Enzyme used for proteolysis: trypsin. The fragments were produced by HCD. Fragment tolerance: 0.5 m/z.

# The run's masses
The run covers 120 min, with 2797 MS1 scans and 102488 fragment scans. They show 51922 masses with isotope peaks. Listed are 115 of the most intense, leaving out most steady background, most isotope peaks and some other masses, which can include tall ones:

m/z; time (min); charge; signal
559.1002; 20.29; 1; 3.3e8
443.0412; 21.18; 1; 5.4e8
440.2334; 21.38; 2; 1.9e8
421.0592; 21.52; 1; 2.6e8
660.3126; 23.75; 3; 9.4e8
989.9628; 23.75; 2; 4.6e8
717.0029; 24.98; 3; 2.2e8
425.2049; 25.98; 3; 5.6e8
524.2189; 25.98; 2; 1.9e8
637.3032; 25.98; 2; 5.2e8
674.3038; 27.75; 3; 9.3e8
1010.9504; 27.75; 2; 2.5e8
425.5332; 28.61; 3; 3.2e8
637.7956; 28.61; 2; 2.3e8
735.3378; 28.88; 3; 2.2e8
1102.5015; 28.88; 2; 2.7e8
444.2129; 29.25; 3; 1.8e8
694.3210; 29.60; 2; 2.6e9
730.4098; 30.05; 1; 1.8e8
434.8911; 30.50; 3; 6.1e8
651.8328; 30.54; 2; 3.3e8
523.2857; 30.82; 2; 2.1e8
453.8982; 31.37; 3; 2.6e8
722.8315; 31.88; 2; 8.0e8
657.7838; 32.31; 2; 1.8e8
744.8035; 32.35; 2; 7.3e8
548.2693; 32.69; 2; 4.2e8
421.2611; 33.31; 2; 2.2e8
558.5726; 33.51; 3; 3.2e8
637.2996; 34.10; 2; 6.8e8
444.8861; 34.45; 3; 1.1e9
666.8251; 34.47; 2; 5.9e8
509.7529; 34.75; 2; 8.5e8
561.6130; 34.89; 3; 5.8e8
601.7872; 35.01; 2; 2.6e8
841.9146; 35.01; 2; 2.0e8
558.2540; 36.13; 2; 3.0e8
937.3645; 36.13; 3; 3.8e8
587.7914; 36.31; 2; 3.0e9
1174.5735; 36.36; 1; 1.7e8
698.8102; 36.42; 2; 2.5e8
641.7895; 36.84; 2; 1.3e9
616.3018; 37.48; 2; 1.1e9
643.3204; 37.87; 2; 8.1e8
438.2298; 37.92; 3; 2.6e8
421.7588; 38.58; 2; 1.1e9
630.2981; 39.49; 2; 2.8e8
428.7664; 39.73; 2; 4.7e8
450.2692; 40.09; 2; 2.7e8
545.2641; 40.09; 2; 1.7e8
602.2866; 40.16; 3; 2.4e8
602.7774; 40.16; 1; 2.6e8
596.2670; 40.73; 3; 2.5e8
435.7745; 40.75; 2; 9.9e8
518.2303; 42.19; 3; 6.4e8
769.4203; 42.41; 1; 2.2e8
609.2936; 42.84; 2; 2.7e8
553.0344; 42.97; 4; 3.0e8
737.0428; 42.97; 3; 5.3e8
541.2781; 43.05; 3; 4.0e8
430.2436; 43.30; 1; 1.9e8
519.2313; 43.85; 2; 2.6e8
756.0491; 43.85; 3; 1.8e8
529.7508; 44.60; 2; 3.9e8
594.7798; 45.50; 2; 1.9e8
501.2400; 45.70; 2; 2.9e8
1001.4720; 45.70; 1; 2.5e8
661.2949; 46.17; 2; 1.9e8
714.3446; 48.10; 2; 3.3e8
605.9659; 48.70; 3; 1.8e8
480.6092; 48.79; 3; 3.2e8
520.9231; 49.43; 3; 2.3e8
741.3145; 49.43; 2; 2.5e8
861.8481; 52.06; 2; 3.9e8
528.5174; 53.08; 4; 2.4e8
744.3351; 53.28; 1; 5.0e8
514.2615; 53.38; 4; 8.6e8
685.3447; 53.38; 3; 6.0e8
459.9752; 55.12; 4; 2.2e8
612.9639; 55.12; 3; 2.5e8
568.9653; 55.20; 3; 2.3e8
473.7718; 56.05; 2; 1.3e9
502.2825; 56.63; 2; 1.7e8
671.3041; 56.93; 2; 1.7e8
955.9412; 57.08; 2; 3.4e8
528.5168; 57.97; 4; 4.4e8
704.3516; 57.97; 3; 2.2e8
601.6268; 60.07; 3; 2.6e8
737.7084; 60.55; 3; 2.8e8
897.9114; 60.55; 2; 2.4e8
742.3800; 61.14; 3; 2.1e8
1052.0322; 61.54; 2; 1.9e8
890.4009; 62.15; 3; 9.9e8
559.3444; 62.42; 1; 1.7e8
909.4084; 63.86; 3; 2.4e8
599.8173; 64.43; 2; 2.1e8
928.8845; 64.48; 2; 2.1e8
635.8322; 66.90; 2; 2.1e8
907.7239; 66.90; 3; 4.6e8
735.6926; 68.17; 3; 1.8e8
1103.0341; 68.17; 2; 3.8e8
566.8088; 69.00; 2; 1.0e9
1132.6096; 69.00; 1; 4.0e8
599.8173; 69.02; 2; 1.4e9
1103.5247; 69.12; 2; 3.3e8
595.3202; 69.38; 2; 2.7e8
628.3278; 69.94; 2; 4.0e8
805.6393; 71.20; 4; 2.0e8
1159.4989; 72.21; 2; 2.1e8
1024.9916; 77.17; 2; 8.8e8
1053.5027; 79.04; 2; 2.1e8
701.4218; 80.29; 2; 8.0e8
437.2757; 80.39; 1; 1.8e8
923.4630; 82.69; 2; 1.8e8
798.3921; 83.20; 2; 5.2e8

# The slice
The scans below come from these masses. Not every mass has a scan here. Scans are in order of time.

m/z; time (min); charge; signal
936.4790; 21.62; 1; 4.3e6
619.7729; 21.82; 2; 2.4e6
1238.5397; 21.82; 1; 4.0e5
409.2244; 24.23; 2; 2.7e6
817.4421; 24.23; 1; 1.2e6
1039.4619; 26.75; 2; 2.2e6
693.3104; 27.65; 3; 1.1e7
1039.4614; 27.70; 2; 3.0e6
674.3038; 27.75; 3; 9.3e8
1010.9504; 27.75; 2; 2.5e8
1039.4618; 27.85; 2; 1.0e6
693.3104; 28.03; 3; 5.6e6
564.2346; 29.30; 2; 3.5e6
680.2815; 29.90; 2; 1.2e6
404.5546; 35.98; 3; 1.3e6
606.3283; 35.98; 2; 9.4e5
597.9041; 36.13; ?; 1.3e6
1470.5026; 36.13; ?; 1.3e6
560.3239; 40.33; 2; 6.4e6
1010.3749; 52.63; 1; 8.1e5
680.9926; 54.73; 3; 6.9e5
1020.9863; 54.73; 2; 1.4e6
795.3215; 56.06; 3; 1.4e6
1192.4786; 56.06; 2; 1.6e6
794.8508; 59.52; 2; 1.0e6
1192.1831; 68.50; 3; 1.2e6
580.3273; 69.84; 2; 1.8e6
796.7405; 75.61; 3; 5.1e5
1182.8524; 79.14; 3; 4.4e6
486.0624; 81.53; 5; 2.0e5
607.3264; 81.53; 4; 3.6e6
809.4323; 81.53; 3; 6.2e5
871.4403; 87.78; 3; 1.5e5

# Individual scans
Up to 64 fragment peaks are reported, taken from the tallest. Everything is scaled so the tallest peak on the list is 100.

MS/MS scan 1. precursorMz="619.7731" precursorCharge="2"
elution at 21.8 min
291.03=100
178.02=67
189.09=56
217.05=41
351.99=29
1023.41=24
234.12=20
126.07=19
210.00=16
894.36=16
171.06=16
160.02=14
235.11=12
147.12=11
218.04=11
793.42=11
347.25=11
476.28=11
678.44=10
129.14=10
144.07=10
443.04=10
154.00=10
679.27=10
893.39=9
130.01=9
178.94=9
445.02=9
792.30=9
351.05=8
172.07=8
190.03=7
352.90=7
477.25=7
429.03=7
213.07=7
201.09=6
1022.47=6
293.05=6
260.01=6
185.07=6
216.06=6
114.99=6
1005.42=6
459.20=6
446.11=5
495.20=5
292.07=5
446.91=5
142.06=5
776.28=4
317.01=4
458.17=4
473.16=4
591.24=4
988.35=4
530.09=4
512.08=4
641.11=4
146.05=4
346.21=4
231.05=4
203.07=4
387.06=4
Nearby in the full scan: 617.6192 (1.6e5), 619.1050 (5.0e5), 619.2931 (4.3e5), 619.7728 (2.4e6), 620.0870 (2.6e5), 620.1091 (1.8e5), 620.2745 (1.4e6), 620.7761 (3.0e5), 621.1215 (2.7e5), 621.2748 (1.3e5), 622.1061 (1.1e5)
Putative peptide: SEETNSDELSK
Confidence: confident, 99%
Runners-up: nothing close
What each peak is: 147.12 [y1], 234.12 [y2], 347.25 [y3], 476.28 [y4], 591.24 [y5], 678.44 [y6], 792.30 [y7], 893.39 [y8], 1022.47 [y9], 217.05 [b2], 346.21 [b3], 129.14 [y1-18], 216.06 [y2-18], 459.20 [y4-17], 988.35 [b9-17], 189.09 [a2]

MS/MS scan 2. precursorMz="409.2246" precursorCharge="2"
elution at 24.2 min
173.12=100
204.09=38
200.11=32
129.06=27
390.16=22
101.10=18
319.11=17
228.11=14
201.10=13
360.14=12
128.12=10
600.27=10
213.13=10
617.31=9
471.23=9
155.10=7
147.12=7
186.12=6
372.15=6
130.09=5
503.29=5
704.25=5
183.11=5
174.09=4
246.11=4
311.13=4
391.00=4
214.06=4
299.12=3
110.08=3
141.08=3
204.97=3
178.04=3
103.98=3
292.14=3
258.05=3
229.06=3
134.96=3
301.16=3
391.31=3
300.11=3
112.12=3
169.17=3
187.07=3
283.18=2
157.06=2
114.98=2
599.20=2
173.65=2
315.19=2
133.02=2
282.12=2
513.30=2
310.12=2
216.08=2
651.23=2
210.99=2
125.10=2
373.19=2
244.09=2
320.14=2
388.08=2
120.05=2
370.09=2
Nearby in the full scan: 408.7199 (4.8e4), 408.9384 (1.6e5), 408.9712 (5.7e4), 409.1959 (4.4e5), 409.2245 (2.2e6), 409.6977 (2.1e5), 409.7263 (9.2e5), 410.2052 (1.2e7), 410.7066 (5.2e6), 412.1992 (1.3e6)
Putative peptide: TVNIADGK
Confidence: confident, 99%
Runners-up: nothing close
What each peak is: 147.12 [y1], 204.09 [y2], 319.11 [y3], 390.16 [y4], 503.29 [y5], 617.31 [y6], 201.10 [b2], 315.19 [b3], 129.06 [y1-18], 186.12 [y2-18], 301.16 [y3-18], 372.15 [y4-18], 599.20 [y6-18], 600.27 [y6-17], 183.11 [b2-18], 173.12 [a2], 471.23 [a5], 391.00 [y4 M+1]

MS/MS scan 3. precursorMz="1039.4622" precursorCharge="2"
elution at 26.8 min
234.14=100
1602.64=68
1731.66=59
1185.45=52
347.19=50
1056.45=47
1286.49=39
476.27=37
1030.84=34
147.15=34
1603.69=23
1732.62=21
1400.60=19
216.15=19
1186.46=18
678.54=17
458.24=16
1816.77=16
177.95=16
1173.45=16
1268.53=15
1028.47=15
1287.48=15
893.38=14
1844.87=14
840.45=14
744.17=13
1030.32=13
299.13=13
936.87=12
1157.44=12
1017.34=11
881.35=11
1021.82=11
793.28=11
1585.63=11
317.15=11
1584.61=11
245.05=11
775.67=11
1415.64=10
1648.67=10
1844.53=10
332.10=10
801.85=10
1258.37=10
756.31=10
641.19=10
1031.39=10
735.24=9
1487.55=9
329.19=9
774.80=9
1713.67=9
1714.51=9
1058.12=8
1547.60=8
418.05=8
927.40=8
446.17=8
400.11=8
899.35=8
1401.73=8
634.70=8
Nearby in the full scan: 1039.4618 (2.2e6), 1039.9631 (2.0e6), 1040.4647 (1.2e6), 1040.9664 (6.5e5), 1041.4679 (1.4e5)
Relative to scan 1, the neutral mass is about 839.38 Da heavier. Shared peaks include scan 1's y1, y2, y3, y4 and y8. Moved by the same mass: that scan's b2 to 1056.45 (b9 here), b3 to 1185.45 (b10 here).
Putative peptide: TSQLTDH(cam)SEETNSDELSK
Confidence: possible, 60%
Runners-up: TSQLTD(cam)HSEETNSDELSK (unlikely, 15%); none of these (unlikely, 25%)
What each peak is (top candidate): 147.15 [y1], 234.14 [y2], 347.19 [y3], 476.27 [y4], 893.38 [y8], 1547.60 [y13], 774.80 [y13^2], 1648.67 [y14], 881.35 [y15^2], 317.15 [b3], 840.45 [b7], 927.40 [b8], 1056.45 [b9], 1185.45 [b10], 1286.49 [b11], 1400.60 [b12], 1487.55 [b13], 1602.64 [b14], 801.85 [b14^2], 1731.66 [b15], 1844.87 [b16], 216.15 [y2-18], 329.19 [y3-18], 458.24 [y4-18], 1415.64 [y12-17], 299.13 [b3-18], 1268.53 [b11-18], 634.70 [b11-18^2], 1584.61 [b14-18], 1713.67 [b15-18], 899.35 [a8], 1028.47 [a9], 1816.77 [a16], 1030.84 [prec-18^2], 1186.46 [b10 M+1], 1287.48 [b11 M+1], 1401.73 [b12 M+1], 1603.69 [b14 M+1], 1714.51 [b15-18 M+1], 1732.62 [b15 M+1]

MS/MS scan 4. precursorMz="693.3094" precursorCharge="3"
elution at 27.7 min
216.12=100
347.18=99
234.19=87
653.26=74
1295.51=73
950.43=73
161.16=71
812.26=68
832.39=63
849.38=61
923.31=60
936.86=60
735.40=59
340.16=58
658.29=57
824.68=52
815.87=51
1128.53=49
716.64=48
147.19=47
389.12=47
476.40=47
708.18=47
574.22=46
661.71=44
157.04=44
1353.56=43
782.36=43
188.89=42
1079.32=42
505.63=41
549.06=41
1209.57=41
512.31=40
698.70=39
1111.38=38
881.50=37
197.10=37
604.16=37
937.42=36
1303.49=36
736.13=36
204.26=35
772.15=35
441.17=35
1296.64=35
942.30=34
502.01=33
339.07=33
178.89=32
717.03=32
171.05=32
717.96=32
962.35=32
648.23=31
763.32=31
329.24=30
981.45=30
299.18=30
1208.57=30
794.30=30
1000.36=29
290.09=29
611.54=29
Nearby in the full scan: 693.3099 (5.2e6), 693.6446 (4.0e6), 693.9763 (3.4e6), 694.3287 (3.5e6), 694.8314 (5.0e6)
Against scan 1, this peptide measures about 839.37 Da heavier. The peaks in common include that scan's y1, y2, y3 and y4.
Putative peptide: TSQLTDHSEETNSD(cam)ELSK
Confidence: possible, 60%
Runners-up: TSQLTDHSEETNSDE(cam)LSK (unlikely, 10%); none of these (unlikely, 30%)
What each peak is (top candidate): 147.19 [y1], 234.19 [y2], 347.18 [y3], 476.40 [y4], 735.40 [y6], 849.38 [y7], 950.43 [y8], 1208.57 [y10], 1295.51 [y11], 717.03 [y12^2], 881.50 [y15^2], 1128.53 [b10], 923.31 [b16^2], 161.16 [a2], 648.23 [y5 or y11^2], 1296.64 [y11 M+1]

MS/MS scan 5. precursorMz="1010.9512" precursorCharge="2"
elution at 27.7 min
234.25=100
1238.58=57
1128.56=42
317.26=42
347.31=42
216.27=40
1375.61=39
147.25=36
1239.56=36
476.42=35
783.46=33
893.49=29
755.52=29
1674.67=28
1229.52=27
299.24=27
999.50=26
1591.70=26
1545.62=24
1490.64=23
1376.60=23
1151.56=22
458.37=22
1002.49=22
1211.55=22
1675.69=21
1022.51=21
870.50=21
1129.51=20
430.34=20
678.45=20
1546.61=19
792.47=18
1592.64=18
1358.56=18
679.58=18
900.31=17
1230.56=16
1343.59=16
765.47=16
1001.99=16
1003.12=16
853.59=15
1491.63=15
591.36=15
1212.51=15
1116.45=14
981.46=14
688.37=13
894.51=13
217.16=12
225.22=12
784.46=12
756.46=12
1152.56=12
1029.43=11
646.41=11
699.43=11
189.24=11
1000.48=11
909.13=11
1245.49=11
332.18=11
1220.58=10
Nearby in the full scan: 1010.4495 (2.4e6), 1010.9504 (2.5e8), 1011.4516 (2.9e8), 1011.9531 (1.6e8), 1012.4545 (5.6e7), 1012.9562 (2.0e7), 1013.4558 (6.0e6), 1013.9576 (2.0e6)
Against scan 1, the neutral mass is about 782.36 Da heavier. The peaks in common include scan 1's y2, y3, y4, y5, y6, y7, y8 and y9. Moved by the same mass: scan 1's b2 to 999.50 (b9 here), b3 to 1128.56 (b10 here).
Putative peptide: TSQLTDHSEETNSDELSK
Confidence: confident, 99%
Runners-up: nothing close
What each peak is: 147.25 [y1], 234.25 [y2], 347.31 [y3], 476.42 [y4], 591.36 [y5], 678.45 [y6], 792.47 [y7], 893.49 [y8], 1022.51 [y9], 1151.56 [y10], 1238.58 [y11], 1375.61 [y12], 688.37 [y12^2], 1490.64 [y13], 1591.70 [y14], 189.24 [b2], 317.26 [b3], 430.34 [b4], 646.41 [b6], 783.46 [b7], 870.50 [b8], 999.50 [b9], 1128.56 [b10], 1229.52 [b11], 1343.59 [b12], 1545.62 [b14], 1674.67 [b15], 458.37 [y4-18], 1220.58 [y11-18], 299.24 [b3-18], 765.47 [b7-18], 981.46 [b9-18], 1211.55 [b11-18], 755.52 [a7], 1001.99 [prec-18^2], 784.46 [b7 M+1], 894.51 [y8 M+1], 1000.48 [b9 M+1], 1129.51 [b10 M+1], 1152.56 [y10 M+1], 1212.51 [b11-18 M+1], 1230.56 [b11 M+1], 1239.56 [y11 M+1], 1376.60 [y12 M+1], 1491.63 [y13 M+1], 1546.61 [b14 M+1], 1592.64 [y14 M+1], 1675.69 [b15 M+1]

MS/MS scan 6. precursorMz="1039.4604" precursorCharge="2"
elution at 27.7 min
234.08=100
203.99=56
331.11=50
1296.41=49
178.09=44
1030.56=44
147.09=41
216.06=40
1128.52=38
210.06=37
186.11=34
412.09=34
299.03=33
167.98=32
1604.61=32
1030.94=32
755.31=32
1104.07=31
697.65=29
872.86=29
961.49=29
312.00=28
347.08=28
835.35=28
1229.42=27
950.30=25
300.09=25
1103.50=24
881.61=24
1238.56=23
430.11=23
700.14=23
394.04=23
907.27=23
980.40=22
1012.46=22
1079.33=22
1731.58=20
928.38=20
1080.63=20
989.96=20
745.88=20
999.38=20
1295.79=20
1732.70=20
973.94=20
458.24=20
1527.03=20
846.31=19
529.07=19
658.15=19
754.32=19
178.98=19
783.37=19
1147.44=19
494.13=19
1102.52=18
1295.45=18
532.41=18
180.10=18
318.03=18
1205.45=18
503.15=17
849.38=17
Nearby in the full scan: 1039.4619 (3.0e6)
Relative to scan 5, this peptide measures about 57.02 Da heavier. The peaks in common include scan 5's b4, b7, b9, b10, b11, y1, y2 and y3. Shifted by that mass: that scan's b15 to 1731.58, y7 to 849.38, y8 to 950.30, y9 to 1079.33, y11 to 1295.45.
Putative peptide: TSQLTDHSEETNSD(cam)ELSK
Confidence: possible, 60%
Runners-up: TSQLTDHSEETNSDE(cam)LSK (unlikely, 10%); none of these (unlikely, 30%)
What each peak is (top candidate): 147.09 [y1], 234.08 [y2], 347.08 [y3], 849.38 [y7], 950.30 [y8], 1079.33 [y9], 1295.45 [y11], 881.61 [y15^2], 430.11 [b4], 783.37 [b7], 999.38 [b9], 1128.52 [b10], 1229.42 [b11], 1731.58 [b15], 216.06 [y2-18], 458.24 [y4-18], 299.03 [b3-18], 412.09 [b4-18], 503.15 [a5], 755.31 [a7], 1030.56 [prec-18^2], 1732.70 [b15 M+1]

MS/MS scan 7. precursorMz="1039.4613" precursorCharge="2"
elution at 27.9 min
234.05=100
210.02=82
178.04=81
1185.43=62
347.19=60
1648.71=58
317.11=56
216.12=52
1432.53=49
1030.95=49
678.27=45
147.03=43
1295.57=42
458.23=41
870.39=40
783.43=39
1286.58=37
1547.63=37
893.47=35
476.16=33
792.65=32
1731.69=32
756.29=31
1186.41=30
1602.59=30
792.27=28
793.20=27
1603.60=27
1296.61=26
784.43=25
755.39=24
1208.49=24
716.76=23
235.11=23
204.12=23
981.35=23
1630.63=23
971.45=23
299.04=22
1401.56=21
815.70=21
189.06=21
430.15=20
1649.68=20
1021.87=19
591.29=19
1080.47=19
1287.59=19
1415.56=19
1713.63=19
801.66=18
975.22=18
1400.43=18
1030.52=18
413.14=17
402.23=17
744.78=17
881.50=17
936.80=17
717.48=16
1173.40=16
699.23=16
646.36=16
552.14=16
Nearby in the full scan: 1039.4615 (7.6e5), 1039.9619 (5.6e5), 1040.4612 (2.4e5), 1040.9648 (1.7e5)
Compared with scan 5, this peptide measures about 57.02 Da heavier. The peaks in common include that scan's y1, y2, y3, y4, y5, y6, y7 and y8. Shifted by that mass: scan 5's b10 to 1185.43, b11 to 1286.58, b12 to 1400.43, b14 to 1602.59, b15 to 1731.69.
Putative peptide: TSQLTDHSEE(cam)TNSDELSK
Confidence: possible, 55%
Runners-up: TSQLTDHSE(cam)ETNSDELSK (unlikely, 20%); none of these (unlikely, 25%)
What each peak is (top candidate): 147.03 [y1], 234.05 [y2], 347.19 [y3], 476.16 [y4], 591.29 [y5], 678.27 [y6], 792.27 [y7], 893.47 [y8], 1208.49 [y10], 1295.57 [y11], 1432.53 [y12], 716.76 [y12^2], 1547.63 [y13], 1648.71 [y14], 881.50 [y15^2], 189.06 [b2], 317.11 [b3], 430.15 [b4], 646.36 [b6], 783.43 [b7], 870.39 [b8], 1185.43 [b10], 1286.58 [b11], 1400.43 [b12], 1602.59 [b14], 1731.69 [b15], 216.12 [y2-18], 458.23 [y4-18], 1415.56 [y12-17], 1630.63 [y14-18], 299.04 [b3-18], 413.14 [b4-17], 981.35 [b9-18], 1713.63 [b15-18], 402.23 [a4], 755.39 [a7], 971.45 [a9], 1030.52 [prec-18^2], 784.43 [b7 M+1], 1186.41 [b10 M+1], 1287.59 [b11 M+1], 1296.61 [y11 M+1], 1603.60 [b14 M+1], 1649.68 [y14 M+1]

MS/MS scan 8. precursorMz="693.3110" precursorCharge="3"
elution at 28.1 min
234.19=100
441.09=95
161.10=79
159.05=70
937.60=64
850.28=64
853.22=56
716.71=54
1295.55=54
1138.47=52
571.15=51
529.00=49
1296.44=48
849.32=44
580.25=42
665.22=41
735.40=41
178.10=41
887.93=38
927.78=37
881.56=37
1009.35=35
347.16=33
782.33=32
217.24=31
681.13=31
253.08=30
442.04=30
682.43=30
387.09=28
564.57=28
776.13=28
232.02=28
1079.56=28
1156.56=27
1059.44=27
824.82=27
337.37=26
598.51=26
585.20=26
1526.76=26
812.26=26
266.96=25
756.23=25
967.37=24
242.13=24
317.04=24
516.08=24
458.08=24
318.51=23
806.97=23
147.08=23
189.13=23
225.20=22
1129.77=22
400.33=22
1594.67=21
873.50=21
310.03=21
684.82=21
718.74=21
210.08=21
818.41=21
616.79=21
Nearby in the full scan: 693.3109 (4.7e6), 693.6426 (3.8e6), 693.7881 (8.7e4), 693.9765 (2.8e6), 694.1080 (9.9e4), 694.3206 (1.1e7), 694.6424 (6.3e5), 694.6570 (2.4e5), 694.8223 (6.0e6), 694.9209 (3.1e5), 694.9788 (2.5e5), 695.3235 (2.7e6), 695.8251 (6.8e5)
Relative to scan 5, this peptide measures about 57.02 Da heavier. The peaks in common include that scan's b2, b3, y1, y2 and y3. Shifted by that mass, divided by the ion's charge: that scan's y6 to 735.40, y7 to 849.32, y9 to 1079.56, y11 to 1295.55, y12^2 to 716.71.
Putative peptide: TSQLTDHSEETNSD(cam)ELSK
Confidence: possible, 50%
Runners-up: TSQLTDHSEETNSDE(cam)LSK (unlikely, 35%)
What each peak is (top candidate): 147.08 [y1], 234.19 [y2], 347.16 [y3], 735.40 [y6], 849.32 [y7], 1079.56 [y9], 1295.55 [y11], 716.71 [y12^2], 824.82 [y14^2], 881.56 [y15^2], 189.13 [b2], 317.04 [b3], 564.57 [b10^2], 161.10 [a2], 1296.44 [y11 M+1]

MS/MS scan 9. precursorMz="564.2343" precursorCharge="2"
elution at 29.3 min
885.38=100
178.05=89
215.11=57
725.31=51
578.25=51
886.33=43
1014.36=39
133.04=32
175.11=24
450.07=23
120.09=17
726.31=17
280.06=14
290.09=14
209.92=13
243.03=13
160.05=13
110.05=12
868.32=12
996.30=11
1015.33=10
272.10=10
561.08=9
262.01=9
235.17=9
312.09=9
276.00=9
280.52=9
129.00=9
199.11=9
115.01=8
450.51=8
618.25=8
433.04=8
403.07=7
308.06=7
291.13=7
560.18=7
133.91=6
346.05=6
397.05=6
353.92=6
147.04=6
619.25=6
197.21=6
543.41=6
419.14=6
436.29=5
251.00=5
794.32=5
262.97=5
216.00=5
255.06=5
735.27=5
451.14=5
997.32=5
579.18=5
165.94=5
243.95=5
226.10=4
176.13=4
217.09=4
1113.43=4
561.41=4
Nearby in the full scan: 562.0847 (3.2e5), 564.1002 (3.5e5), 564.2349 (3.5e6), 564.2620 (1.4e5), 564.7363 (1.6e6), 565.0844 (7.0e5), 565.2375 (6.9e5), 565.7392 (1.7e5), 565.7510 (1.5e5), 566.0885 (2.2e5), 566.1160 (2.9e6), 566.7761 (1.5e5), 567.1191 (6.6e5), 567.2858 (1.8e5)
Putative peptide: LEC(cam)FQC(cam)DR
Confidence: confident, 99%
Runners-up: nothing close
What each peak is: 175.11 [y1], 290.09 [y2], 450.07 [y3], 578.25 [y4], 725.31 [y5], 885.38 [y6], 1014.36 [y7], 243.03 [b2], 403.07 [b3], 272.10 [y2-18], 433.04 [y3-17], 560.18 [y4-18], 868.32 [y6-17], 996.30 [y7-18], 226.10 [b2-17], 215.11 [a2], 120.09 [Imm-F], 579.18 [y4 M+1], 726.31 [y5 M+1], 886.33 [y6 M+1], 1015.33 [y7 M+1]

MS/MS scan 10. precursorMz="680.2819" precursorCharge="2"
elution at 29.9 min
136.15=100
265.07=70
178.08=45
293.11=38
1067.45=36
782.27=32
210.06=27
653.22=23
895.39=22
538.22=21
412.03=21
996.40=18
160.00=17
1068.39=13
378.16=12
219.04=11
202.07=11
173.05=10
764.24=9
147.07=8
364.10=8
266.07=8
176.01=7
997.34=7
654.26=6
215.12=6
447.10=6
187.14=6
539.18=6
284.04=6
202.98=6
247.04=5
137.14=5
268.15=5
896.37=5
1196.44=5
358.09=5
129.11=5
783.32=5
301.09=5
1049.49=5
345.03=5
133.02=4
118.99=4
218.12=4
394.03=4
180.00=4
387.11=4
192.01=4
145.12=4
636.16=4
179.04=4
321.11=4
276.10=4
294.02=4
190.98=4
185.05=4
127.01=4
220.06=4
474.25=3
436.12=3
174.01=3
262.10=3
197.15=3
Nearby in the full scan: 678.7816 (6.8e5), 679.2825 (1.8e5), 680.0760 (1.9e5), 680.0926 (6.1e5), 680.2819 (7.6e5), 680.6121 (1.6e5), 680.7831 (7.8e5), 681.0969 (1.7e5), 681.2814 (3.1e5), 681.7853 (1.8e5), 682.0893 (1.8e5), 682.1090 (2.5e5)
Putative peptide: YEATLEDC(cam)C(cam)AK
Confidence: confident, 99%
Runners-up: nothing close
What each peak is: 147.07 [y1], 218.12 [y2], 378.16 [y3], 538.22 [y4], 653.22 [y5], 782.27 [y6], 895.39 [y7], 996.40 [y8], 1067.45 [y9], 1196.44 [y10], 293.11 [b2], 364.10 [b3], 129.11 [y1-18], 636.16 [y5-17], 764.24 [y6-18], 1049.49 [y9-18], 276.10 [b2-17], 447.10 [b4-18], 265.07 [a2], 539.18 [y4 M+1], 654.26 [y5 M+1], 783.32 [y6 M+1], 896.37 [y7 M+1], 997.34 [y8 M+1], 1068.39 [y9 M+1]

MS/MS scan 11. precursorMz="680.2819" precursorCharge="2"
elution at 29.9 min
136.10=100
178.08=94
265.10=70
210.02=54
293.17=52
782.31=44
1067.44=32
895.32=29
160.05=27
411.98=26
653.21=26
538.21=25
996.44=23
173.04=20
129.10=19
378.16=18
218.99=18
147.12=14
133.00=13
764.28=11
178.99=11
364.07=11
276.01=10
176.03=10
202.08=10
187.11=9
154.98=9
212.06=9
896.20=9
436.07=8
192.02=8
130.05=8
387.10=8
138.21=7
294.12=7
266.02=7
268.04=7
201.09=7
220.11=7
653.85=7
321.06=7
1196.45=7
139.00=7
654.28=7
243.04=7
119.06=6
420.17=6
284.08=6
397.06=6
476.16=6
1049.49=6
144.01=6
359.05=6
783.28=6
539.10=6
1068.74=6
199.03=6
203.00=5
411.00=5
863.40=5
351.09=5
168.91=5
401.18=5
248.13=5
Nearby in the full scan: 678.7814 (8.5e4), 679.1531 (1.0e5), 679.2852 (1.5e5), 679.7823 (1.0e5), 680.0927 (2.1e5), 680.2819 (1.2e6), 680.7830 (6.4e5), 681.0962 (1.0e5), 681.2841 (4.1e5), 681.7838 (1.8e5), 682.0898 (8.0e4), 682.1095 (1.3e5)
Same precursor as scan 10 and at about the same time. The peaks in common include scan 10's y3, y4, y5, y6, y7, y8, y9 and y10.
Putative peptide: YEATLEDC(cam)C(cam)AK
Confidence: confident, 99%
Runners-up: nothing close
What each peak is: 147.12 [y1], 378.16 [y3], 538.21 [y4], 653.21 [y5], 782.31 [y6], 895.32 [y7], 996.44 [y8], 1067.44 [y9], 1196.45 [y10], 293.17 [b2], 364.07 [b3], 129.10 [y1-18], 201.09 [y2-17], 764.28 [y6-18], 1049.49 [y9-18], 265.10 [a2], 539.10 [y4 M+1], 783.28 [y6 M+1], 896.20 [y7 M+1]

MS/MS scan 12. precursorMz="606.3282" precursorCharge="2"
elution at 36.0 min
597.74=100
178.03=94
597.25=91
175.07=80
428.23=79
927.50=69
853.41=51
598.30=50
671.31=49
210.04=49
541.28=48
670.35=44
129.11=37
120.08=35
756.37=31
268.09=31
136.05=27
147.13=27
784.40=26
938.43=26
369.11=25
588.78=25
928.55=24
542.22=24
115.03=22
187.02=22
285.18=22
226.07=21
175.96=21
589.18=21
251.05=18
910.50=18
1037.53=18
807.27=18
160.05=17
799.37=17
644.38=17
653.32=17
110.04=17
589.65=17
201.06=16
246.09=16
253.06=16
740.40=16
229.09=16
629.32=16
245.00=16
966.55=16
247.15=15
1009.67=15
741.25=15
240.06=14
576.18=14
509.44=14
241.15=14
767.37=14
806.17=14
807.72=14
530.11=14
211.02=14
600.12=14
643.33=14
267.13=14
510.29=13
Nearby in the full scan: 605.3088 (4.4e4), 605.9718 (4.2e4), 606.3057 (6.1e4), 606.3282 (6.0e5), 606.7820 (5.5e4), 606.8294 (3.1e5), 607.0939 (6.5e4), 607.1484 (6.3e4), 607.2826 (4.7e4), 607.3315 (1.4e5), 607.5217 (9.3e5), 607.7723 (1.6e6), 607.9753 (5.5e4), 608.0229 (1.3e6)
Putative peptide: QRDAAELPVGR
Confidence: confident, 99%
Runners-up: nothing close
What each peak is: 175.07 [y1], 428.23 [y4], 541.28 [y5], 670.35 [y6], 927.50 [y9], 285.18 [b2], 671.31 [b6], 784.40 [b7], 1037.53 [b10], 267.13 [b2-18], 268.09 [b2-17], 767.37 [b7-17], 643.33 [a6], 653.32 [b6-18 or y6-17], 597.25 [prec-18^2], 928.55 [y9 M+1]

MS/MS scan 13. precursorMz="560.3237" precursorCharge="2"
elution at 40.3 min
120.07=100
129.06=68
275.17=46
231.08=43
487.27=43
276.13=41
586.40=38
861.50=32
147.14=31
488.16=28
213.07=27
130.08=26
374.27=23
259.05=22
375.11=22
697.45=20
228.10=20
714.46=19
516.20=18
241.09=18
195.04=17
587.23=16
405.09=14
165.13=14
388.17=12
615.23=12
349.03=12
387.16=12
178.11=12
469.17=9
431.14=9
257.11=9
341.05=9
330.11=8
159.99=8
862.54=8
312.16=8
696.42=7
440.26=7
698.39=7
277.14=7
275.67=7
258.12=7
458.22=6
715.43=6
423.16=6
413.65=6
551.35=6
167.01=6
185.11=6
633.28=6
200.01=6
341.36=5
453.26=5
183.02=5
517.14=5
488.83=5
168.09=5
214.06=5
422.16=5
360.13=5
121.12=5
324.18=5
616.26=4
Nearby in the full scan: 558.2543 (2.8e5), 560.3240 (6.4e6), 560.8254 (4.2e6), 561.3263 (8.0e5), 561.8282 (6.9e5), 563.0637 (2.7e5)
Putative peptide: EEFQVLVKK
Confidence: confident, 99%
Runners-up: nothing close
What each peak is: 147.14 [y1], 275.17 [y2], 374.27 [y3], 487.27 [y4], 586.40 [y5], 714.46 [y6], 861.50 [y7], 259.05 [b2], 633.28 [b5], 129.06 [y1-18], 257.11 [y2-18], 696.42 [y6-18], 697.45 [y6-17], 241.09 [b2-18], 388.17 [b3-18], 516.20 [b4-18], 615.23 [b5-18], 231.08 [a2], 551.35 [prec-18^2], 120.07 [Imm-F], 587.23 [y5 M+1], 698.39 [y6-17 M+1], 715.43 [y6 M+1], 862.54 [y7 M+1]

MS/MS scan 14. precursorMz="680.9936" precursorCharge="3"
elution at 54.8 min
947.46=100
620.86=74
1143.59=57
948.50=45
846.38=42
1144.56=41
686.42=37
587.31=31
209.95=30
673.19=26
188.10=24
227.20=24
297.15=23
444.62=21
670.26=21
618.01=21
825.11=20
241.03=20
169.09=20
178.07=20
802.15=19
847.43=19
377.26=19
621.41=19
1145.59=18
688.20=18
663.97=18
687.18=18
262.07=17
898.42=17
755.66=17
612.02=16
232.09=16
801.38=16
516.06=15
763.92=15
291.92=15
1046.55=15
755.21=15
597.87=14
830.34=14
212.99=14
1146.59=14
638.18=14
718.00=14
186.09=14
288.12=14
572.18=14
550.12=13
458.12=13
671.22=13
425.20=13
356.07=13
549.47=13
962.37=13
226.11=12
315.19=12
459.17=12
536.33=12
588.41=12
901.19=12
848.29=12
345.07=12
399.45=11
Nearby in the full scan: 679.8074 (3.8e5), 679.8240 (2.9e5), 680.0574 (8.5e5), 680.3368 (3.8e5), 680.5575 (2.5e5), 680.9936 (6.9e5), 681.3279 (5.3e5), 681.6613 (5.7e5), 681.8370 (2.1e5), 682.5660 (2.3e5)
Putative peptide: EGQEEDIPPVTC(cam)VQNGLR
Confidence: confident, 99%
Runners-up: nothing close
What each peak is: 288.12 [y2], 587.31 [y5], 686.42 [y6], 846.38 [y7], 947.46 [y8], 1046.55 [y9], 1143.59 [y10], 620.86 [y11^2], 315.19 [b3], 688.20 [b6], 801.38 [b7], 898.42 [b8], 169.09 [b2-18], 297.15 [b3-18], 670.26 [b6-18], 588.41 [y5 M+1], 847.43 [y7 M+1], 948.50 [y8 M+1], 1144.56 [y10 M+1]

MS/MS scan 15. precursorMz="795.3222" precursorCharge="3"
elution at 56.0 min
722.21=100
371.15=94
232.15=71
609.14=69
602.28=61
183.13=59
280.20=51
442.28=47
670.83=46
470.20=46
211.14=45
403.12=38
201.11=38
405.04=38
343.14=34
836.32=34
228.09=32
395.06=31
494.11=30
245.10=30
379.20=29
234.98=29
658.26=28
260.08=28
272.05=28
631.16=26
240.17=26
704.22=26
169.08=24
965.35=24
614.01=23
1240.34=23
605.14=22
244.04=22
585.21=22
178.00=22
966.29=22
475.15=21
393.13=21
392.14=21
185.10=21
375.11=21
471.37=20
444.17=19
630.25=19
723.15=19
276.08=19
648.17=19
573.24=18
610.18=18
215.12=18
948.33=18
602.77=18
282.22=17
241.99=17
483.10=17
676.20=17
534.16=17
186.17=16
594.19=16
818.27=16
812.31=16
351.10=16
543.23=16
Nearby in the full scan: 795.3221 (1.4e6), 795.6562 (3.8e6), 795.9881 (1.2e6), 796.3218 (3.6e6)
Putative peptide: M(ox)SC(cam)VDINEC(cam)DEAEAAAPLC(cam)VN
Confidence: confident, 99%
Runners-up: nothing close
What each peak is: 232.15 [y2], 392.14 [y3], 602.28 [y5], 234.98 [b2], 395.06 [b3], 494.11 [b4], 609.14 [b5], 722.21 [b6], 836.32 [b7], 965.35 [b8], 1240.34 [b10], 375.11 [y3-17], 585.21 [y5-17], 704.22 [b6-18], 818.27 [b7-18], 948.33 [b8-17], 676.20 [b11-18^2], 610.18 [b5 M+1], 723.15 [b6 M+1]

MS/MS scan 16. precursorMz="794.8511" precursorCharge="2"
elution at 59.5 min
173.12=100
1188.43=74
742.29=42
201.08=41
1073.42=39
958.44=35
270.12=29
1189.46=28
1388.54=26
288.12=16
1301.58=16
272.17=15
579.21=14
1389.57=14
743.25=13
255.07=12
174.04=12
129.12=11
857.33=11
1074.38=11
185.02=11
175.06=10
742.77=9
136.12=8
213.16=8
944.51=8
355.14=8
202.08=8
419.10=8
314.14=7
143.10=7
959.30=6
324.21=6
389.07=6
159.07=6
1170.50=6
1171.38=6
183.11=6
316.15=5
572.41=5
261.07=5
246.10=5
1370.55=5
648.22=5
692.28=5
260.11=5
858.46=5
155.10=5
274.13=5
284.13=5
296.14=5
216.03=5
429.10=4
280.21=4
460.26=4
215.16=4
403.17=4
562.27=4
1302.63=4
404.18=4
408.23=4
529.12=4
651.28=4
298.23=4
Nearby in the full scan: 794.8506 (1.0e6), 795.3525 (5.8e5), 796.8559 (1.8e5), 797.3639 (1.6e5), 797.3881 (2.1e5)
Putative peptide: SLSLDDTDYC(cam)FPR
Confidence: confident, 99%
Runners-up: nothing close
What each peak is: 175.06 [y1], 272.17 [y2], 419.10 [y3], 579.21 [y4], 742.29 [y5], 857.33 [y6], 429.10 [y6^2], 958.44 [y7], 1073.42 [y8], 1188.43 [y9], 1301.58 [y10], 651.28 [y10^2], 1388.54 [y11], 201.08 [b2], 288.12 [b3], 255.07 [y2-17], 562.27 [y4-17], 1370.55 [y11-18], 183.11 [b2-18], 270.12 [b3-18], 173.12 [a2], 260.11 [a3], 136.12 [Imm-Y], 858.46 [y6 M+1], 959.30 [y7 M+1], 1074.38 [y8 M+1], 1189.46 [y9 M+1], 1302.63 [y10 M+1], 1389.57 [y11 M+1]

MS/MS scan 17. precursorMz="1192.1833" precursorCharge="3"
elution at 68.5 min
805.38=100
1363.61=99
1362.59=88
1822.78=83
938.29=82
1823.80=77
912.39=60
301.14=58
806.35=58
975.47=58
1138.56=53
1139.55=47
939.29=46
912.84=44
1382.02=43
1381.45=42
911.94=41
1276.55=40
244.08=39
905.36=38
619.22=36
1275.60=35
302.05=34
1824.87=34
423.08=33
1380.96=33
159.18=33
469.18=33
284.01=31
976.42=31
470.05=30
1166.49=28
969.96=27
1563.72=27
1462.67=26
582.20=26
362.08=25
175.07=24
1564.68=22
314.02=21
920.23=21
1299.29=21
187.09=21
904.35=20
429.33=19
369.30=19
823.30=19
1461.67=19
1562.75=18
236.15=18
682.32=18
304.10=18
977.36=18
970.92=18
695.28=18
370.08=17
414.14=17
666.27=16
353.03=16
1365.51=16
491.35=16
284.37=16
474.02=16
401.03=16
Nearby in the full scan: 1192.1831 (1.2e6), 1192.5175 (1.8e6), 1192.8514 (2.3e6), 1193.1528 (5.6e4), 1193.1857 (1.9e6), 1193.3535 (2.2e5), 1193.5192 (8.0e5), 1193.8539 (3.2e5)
Putative peptide: SVDQGLSQPTDDSC(cam)FDPYTVSHYAVGEEWER
Confidence: confident, 99%
Runners-up: nothing close
What each peak is: 175.07 [y1], 304.10 [y2], 619.22 [y4], 805.38 [y6], 904.35 [y7], 975.47 [y8], 1138.56 [y9], 1275.60 [y10], 1362.59 [y11], 1461.67 [y12], 1562.75 [y13], 1822.78 [y15], 911.94 [y15^2], 1166.49 [y19^2], 1380.96 [y23^2], 187.09 [b2], 912.39 [b9], 469.18 [b5-18], 582.20 [b6-18], 1462.67 [a14], 159.18 [Imm-W], 806.35 [y6 M+1], 976.42 [y8 M+1], 1139.55 [y9 M+1], 1823.80 [y15 M+1]

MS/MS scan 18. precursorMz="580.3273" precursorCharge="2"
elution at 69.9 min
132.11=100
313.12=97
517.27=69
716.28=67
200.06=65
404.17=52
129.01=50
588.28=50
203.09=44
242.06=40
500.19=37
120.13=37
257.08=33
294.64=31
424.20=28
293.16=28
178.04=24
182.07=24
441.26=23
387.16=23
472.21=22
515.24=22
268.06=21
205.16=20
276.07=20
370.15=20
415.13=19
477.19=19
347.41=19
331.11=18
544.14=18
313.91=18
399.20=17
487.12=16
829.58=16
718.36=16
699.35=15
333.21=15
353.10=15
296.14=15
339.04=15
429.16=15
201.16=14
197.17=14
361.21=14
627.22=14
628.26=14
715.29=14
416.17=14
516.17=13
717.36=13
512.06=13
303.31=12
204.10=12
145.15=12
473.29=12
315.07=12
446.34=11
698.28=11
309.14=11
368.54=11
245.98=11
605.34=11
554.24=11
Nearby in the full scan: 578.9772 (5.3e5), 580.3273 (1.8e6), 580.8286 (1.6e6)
Putative peptide: FGAQLAQIQAL
Confidence: confident, 99%
Runners-up: nothing close
What each peak is: 132.11 [y1], 203.09 [y2], 331.11 [y3], 205.16 [b2], 276.07 [b3], 404.17 [b4], 517.27 [b5], 588.28 [b6], 716.28 [b7], 313.12 [y3-18], 387.16 [b4-17], 500.19 [b5-17], 698.28 [b7-18], 699.35 [b7-17], 717.36 [b7 M+1]

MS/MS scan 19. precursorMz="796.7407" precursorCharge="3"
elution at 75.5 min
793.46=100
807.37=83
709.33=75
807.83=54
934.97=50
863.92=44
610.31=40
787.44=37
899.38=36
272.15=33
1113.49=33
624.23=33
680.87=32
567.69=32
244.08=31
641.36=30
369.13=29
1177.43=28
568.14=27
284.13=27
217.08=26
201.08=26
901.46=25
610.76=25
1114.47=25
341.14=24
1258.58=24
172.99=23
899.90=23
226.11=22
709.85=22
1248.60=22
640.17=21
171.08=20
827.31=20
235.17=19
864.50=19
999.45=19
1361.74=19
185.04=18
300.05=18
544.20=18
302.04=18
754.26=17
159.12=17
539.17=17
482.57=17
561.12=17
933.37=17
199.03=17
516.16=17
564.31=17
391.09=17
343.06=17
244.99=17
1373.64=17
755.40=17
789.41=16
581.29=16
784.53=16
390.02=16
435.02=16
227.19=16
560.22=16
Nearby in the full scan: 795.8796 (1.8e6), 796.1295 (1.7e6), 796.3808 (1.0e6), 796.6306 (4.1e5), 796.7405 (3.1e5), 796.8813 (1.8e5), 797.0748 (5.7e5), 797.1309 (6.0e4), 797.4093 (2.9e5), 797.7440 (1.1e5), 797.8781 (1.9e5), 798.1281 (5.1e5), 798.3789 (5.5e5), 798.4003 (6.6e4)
Putative peptide: ERGPEEEHLGILGPVIAAEVGDT
Confidence: confident, 99%
Runners-up: nothing close
What each peak is: 235.17 [y2], 391.09 [y4], 343.06 [b3], 827.31 [b7], 567.69 [b10^2], 624.23 [b11^2], 680.87 [b12^2], 709.33 [b13^2], 807.37 [b15^2], 863.92 [b16^2], 899.38 [b17^2], 934.97 [b18^2], 999.45 [b19^2], 217.08 [y2-18]

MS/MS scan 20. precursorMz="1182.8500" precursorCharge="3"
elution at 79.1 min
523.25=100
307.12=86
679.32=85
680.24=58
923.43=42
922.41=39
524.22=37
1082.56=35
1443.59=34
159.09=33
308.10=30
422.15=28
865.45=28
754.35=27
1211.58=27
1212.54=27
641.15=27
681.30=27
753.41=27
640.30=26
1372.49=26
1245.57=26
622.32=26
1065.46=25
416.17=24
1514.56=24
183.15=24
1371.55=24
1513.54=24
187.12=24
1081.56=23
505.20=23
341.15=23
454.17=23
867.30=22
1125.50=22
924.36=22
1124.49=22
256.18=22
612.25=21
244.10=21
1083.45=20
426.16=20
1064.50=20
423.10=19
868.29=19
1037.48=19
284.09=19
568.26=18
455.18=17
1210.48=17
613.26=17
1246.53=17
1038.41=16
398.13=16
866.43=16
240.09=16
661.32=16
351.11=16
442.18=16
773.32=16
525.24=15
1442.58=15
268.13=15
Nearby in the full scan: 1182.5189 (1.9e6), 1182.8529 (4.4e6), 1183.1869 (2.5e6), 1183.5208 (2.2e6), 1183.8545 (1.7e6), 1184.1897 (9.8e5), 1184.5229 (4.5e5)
Putative peptide: GEGPIWLDNVYC(cam)TGGEATLAAC(cam)SSN(deam)GWGVTDC(cam)K
Confidence: confident, 98%
Runners-up: nothing close
What each peak is: 307.12 [y2], 422.15 [y3], 523.25 [y4], 622.32 [y5], 679.32 [y6], 865.45 [y7], 922.41 [y8], 1037.48 [y9], 1124.49 [y10], 1211.58 [y11], 1371.55 [y12], 1442.58 [y13], 1513.54 [y14], 187.12 [b2], 244.10 [b3], 341.15 [b4], 454.17 [b5], 640.30 [b6], 753.41 [b7], 1081.56 [b10], 505.20 [y4-18], 661.32 [y6-18], 1064.50 [b10-17], 159.09 [Imm-W], 524.22 [y4 M+1], 866.43 [y7 M+1], 1514.56 [y14 M+1]

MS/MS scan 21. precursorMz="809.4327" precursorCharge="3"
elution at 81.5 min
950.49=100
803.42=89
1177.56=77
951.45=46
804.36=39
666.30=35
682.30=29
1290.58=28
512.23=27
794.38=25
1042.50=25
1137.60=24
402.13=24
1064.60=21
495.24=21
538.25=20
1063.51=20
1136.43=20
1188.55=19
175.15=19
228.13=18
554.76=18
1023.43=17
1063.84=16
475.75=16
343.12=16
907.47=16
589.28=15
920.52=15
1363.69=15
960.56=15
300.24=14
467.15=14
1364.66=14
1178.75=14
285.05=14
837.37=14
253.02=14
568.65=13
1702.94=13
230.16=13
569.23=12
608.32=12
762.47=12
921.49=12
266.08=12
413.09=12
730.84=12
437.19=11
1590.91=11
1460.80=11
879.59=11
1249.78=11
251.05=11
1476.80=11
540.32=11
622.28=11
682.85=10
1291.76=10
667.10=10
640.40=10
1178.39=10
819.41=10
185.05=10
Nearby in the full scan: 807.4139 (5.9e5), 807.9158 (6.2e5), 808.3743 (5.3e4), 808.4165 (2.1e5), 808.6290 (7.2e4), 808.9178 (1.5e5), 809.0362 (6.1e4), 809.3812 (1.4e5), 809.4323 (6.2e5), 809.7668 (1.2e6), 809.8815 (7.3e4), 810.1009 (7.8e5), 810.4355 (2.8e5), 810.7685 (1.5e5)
Putative peptide: TKLEDHLEGIINIFHQYSIR
Confidence: confident, 99%
Runners-up: nothing close
What each peak is: 175.15 [y1], 538.25 [y4], 666.30 [y5], 803.42 [y6], 402.13 [y6^2], 950.49 [y7], 475.75 [y7^2], 1063.51 [y8], 1177.56 [y9], 589.28 [y9^2], 1290.58 [y10], 1460.80 [y12], 730.84 [y12^2], 1702.94 [y14], 920.52 [y15^2], 1042.50 [y17^2], 230.16 [b2], 343.12 [b3], 837.37 [b7], 1023.43 [b9], 512.23 [b9^2], 1136.43 [b10], 1249.78 [b11], 1363.69 [b12], 682.30 [b12^2], 1476.80 [b13], 819.41 [b7-18], 568.65 [b10^2 or y14^3], 804.36 [y6 M+1], 951.45 [y7 M+1], 1178.39 [y9 M+1], 1291.76 [y10 M+1], 1364.66 [b12 M+1]

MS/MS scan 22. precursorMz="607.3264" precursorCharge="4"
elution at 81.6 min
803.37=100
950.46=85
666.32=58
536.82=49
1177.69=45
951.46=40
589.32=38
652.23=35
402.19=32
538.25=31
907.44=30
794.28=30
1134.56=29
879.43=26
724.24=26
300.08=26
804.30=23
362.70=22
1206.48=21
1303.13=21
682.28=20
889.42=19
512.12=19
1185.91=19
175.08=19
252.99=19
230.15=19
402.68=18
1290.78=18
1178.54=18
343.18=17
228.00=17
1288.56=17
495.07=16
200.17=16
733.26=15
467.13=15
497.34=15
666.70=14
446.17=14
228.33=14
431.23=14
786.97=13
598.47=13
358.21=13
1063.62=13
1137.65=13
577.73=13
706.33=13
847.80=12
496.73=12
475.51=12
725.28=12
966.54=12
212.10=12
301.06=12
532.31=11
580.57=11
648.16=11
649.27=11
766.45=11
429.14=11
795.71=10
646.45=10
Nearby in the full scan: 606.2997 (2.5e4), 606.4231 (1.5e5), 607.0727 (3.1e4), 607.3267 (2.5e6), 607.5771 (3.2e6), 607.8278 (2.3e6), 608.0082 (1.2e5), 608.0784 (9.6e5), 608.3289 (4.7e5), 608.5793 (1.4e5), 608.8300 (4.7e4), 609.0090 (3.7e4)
Same neutral mass as scan 21, at another charge and at about the same time. Recurring here: that scan's y5, y6, y6^2, y7, y8, y9, y9^2 and y10.
Putative peptide: TKLEDHLEGIINIFHQYSIR
Confidence: confident, 99%
Runners-up: nothing close
What each peak is: 175.08 [y1], 538.25 [y4], 666.32 [y5], 803.37 [y6], 402.19 [y6^2], 950.46 [y7], 1063.62 [y8], 532.31 [y8^2], 1177.69 [y9], 589.32 [y9^2], 1290.78 [y10], 795.71 [y13^2], 652.23 [y16^3], 733.26 [y18^3], 230.15 [b2], 343.18 [b3], 724.24 [b6], 362.70 [b6^2], 966.54 [b8], 682.28 [b12^2], 358.21 [y3-17], 212.10 [b2-18], 706.33 [b6-18], 725.28 [b6 M+1], 804.30 [y6 M+1], 951.46 [y7 M+1], 1178.54 [y9 M+1]

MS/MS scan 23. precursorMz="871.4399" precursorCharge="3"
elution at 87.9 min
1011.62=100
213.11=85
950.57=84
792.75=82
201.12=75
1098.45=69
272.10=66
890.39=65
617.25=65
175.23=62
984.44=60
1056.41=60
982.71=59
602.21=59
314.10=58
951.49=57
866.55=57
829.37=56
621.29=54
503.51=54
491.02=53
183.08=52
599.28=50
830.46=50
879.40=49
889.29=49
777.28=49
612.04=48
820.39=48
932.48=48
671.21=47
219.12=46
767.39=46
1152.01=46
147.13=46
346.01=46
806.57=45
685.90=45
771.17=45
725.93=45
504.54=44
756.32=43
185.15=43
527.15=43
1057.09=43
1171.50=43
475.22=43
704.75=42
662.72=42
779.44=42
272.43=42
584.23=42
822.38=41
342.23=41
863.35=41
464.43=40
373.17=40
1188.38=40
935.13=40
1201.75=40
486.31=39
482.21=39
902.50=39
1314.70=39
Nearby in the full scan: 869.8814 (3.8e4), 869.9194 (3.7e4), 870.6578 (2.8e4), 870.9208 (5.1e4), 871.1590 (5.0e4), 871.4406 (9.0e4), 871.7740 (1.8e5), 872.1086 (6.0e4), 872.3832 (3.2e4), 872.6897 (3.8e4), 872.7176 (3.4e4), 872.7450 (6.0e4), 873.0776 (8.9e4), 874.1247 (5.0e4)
Putative peptide: (cam)-FFLHSVTLVPTDTFSSEFVEPR
Confidence: unlikely, 30%
Runners-up: FFLH(cam)SVTLVPTDTFSSEFVEPR (unlikely, 10%); none of these (possible, 60%)
What each peak is (top candidate): 175.23 [y1], 272.10 [y2], 863.35 [y7], 950.57 [y8], 756.32 [y13^2], 602.21 [b4], 1057.09 [b18^2], 1171.50 [b20^2], 951.49 [y8 M+1]

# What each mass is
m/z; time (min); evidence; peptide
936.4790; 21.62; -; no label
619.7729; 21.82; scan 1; SEETNSDELSK
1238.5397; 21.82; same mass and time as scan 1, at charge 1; SEETNSDELSK
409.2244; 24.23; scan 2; TVNIADGK
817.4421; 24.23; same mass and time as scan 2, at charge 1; TVNIADGK
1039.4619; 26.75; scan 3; TSQLTDH(cam)SEETNSDELSK (uncertain)
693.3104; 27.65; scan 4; TSQLTDHSEETNSD(cam)ELSK (uncertain)
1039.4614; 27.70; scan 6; TSQLTDHSEETNSD(cam)ELSK (uncertain)
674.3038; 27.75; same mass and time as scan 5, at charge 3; TSQLTDHSEETNSDELSK
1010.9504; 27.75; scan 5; TSQLTDHSEETNSDELSK
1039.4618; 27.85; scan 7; TSQLTDHSEE(cam)TNSDELSK (uncertain)
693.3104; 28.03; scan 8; TSQLTDHSEETNSD(cam)ELSK (site uncertain)
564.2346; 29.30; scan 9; LEC(cam)FQC(cam)DR
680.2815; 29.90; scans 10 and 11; YEATLEDC(cam)C(cam)AK
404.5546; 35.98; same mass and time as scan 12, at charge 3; QRDAAELPVGR
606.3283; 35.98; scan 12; QRDAAELPVGR
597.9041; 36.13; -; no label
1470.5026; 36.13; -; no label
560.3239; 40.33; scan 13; EEFQVLVKK
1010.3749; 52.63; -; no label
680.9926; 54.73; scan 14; EGQEEDIPPVTC(cam)VQNGLR
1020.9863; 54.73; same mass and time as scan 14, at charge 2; EGQEEDIPPVTC(cam)VQNGLR
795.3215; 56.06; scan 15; M(ox)SC(cam)VDINEC(cam)DEAEAAAPLC(cam)VN
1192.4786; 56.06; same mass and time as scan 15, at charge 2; M(ox)SC(cam)VDINEC(cam)DEAEAAAPLC(cam)VN
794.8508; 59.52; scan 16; SLSLDDTDYC(cam)FPR
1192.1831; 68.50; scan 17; SVDQGLSQPTDDSC(cam)FDPYTVSHYAVGEEWER
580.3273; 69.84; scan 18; FGAQLAQIQAL
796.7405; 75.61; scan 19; ERGPEEEHLGILGPVIAAEVGDT
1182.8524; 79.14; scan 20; GEGPIWLDNVYC(cam)TGGEATLAAC(cam)SSN(deam)GWGVTDC(cam)K
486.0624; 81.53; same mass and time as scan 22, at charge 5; TKLEDHLEGIINIFHQYSIR
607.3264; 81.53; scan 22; TKLEDHLEGIINIFHQYSIR
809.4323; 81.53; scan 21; TKLEDHLEGIINIFHQYSIR
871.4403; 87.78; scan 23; (cam)-FFLHSVTLVPTDTFSSEFVEPR (only a guess)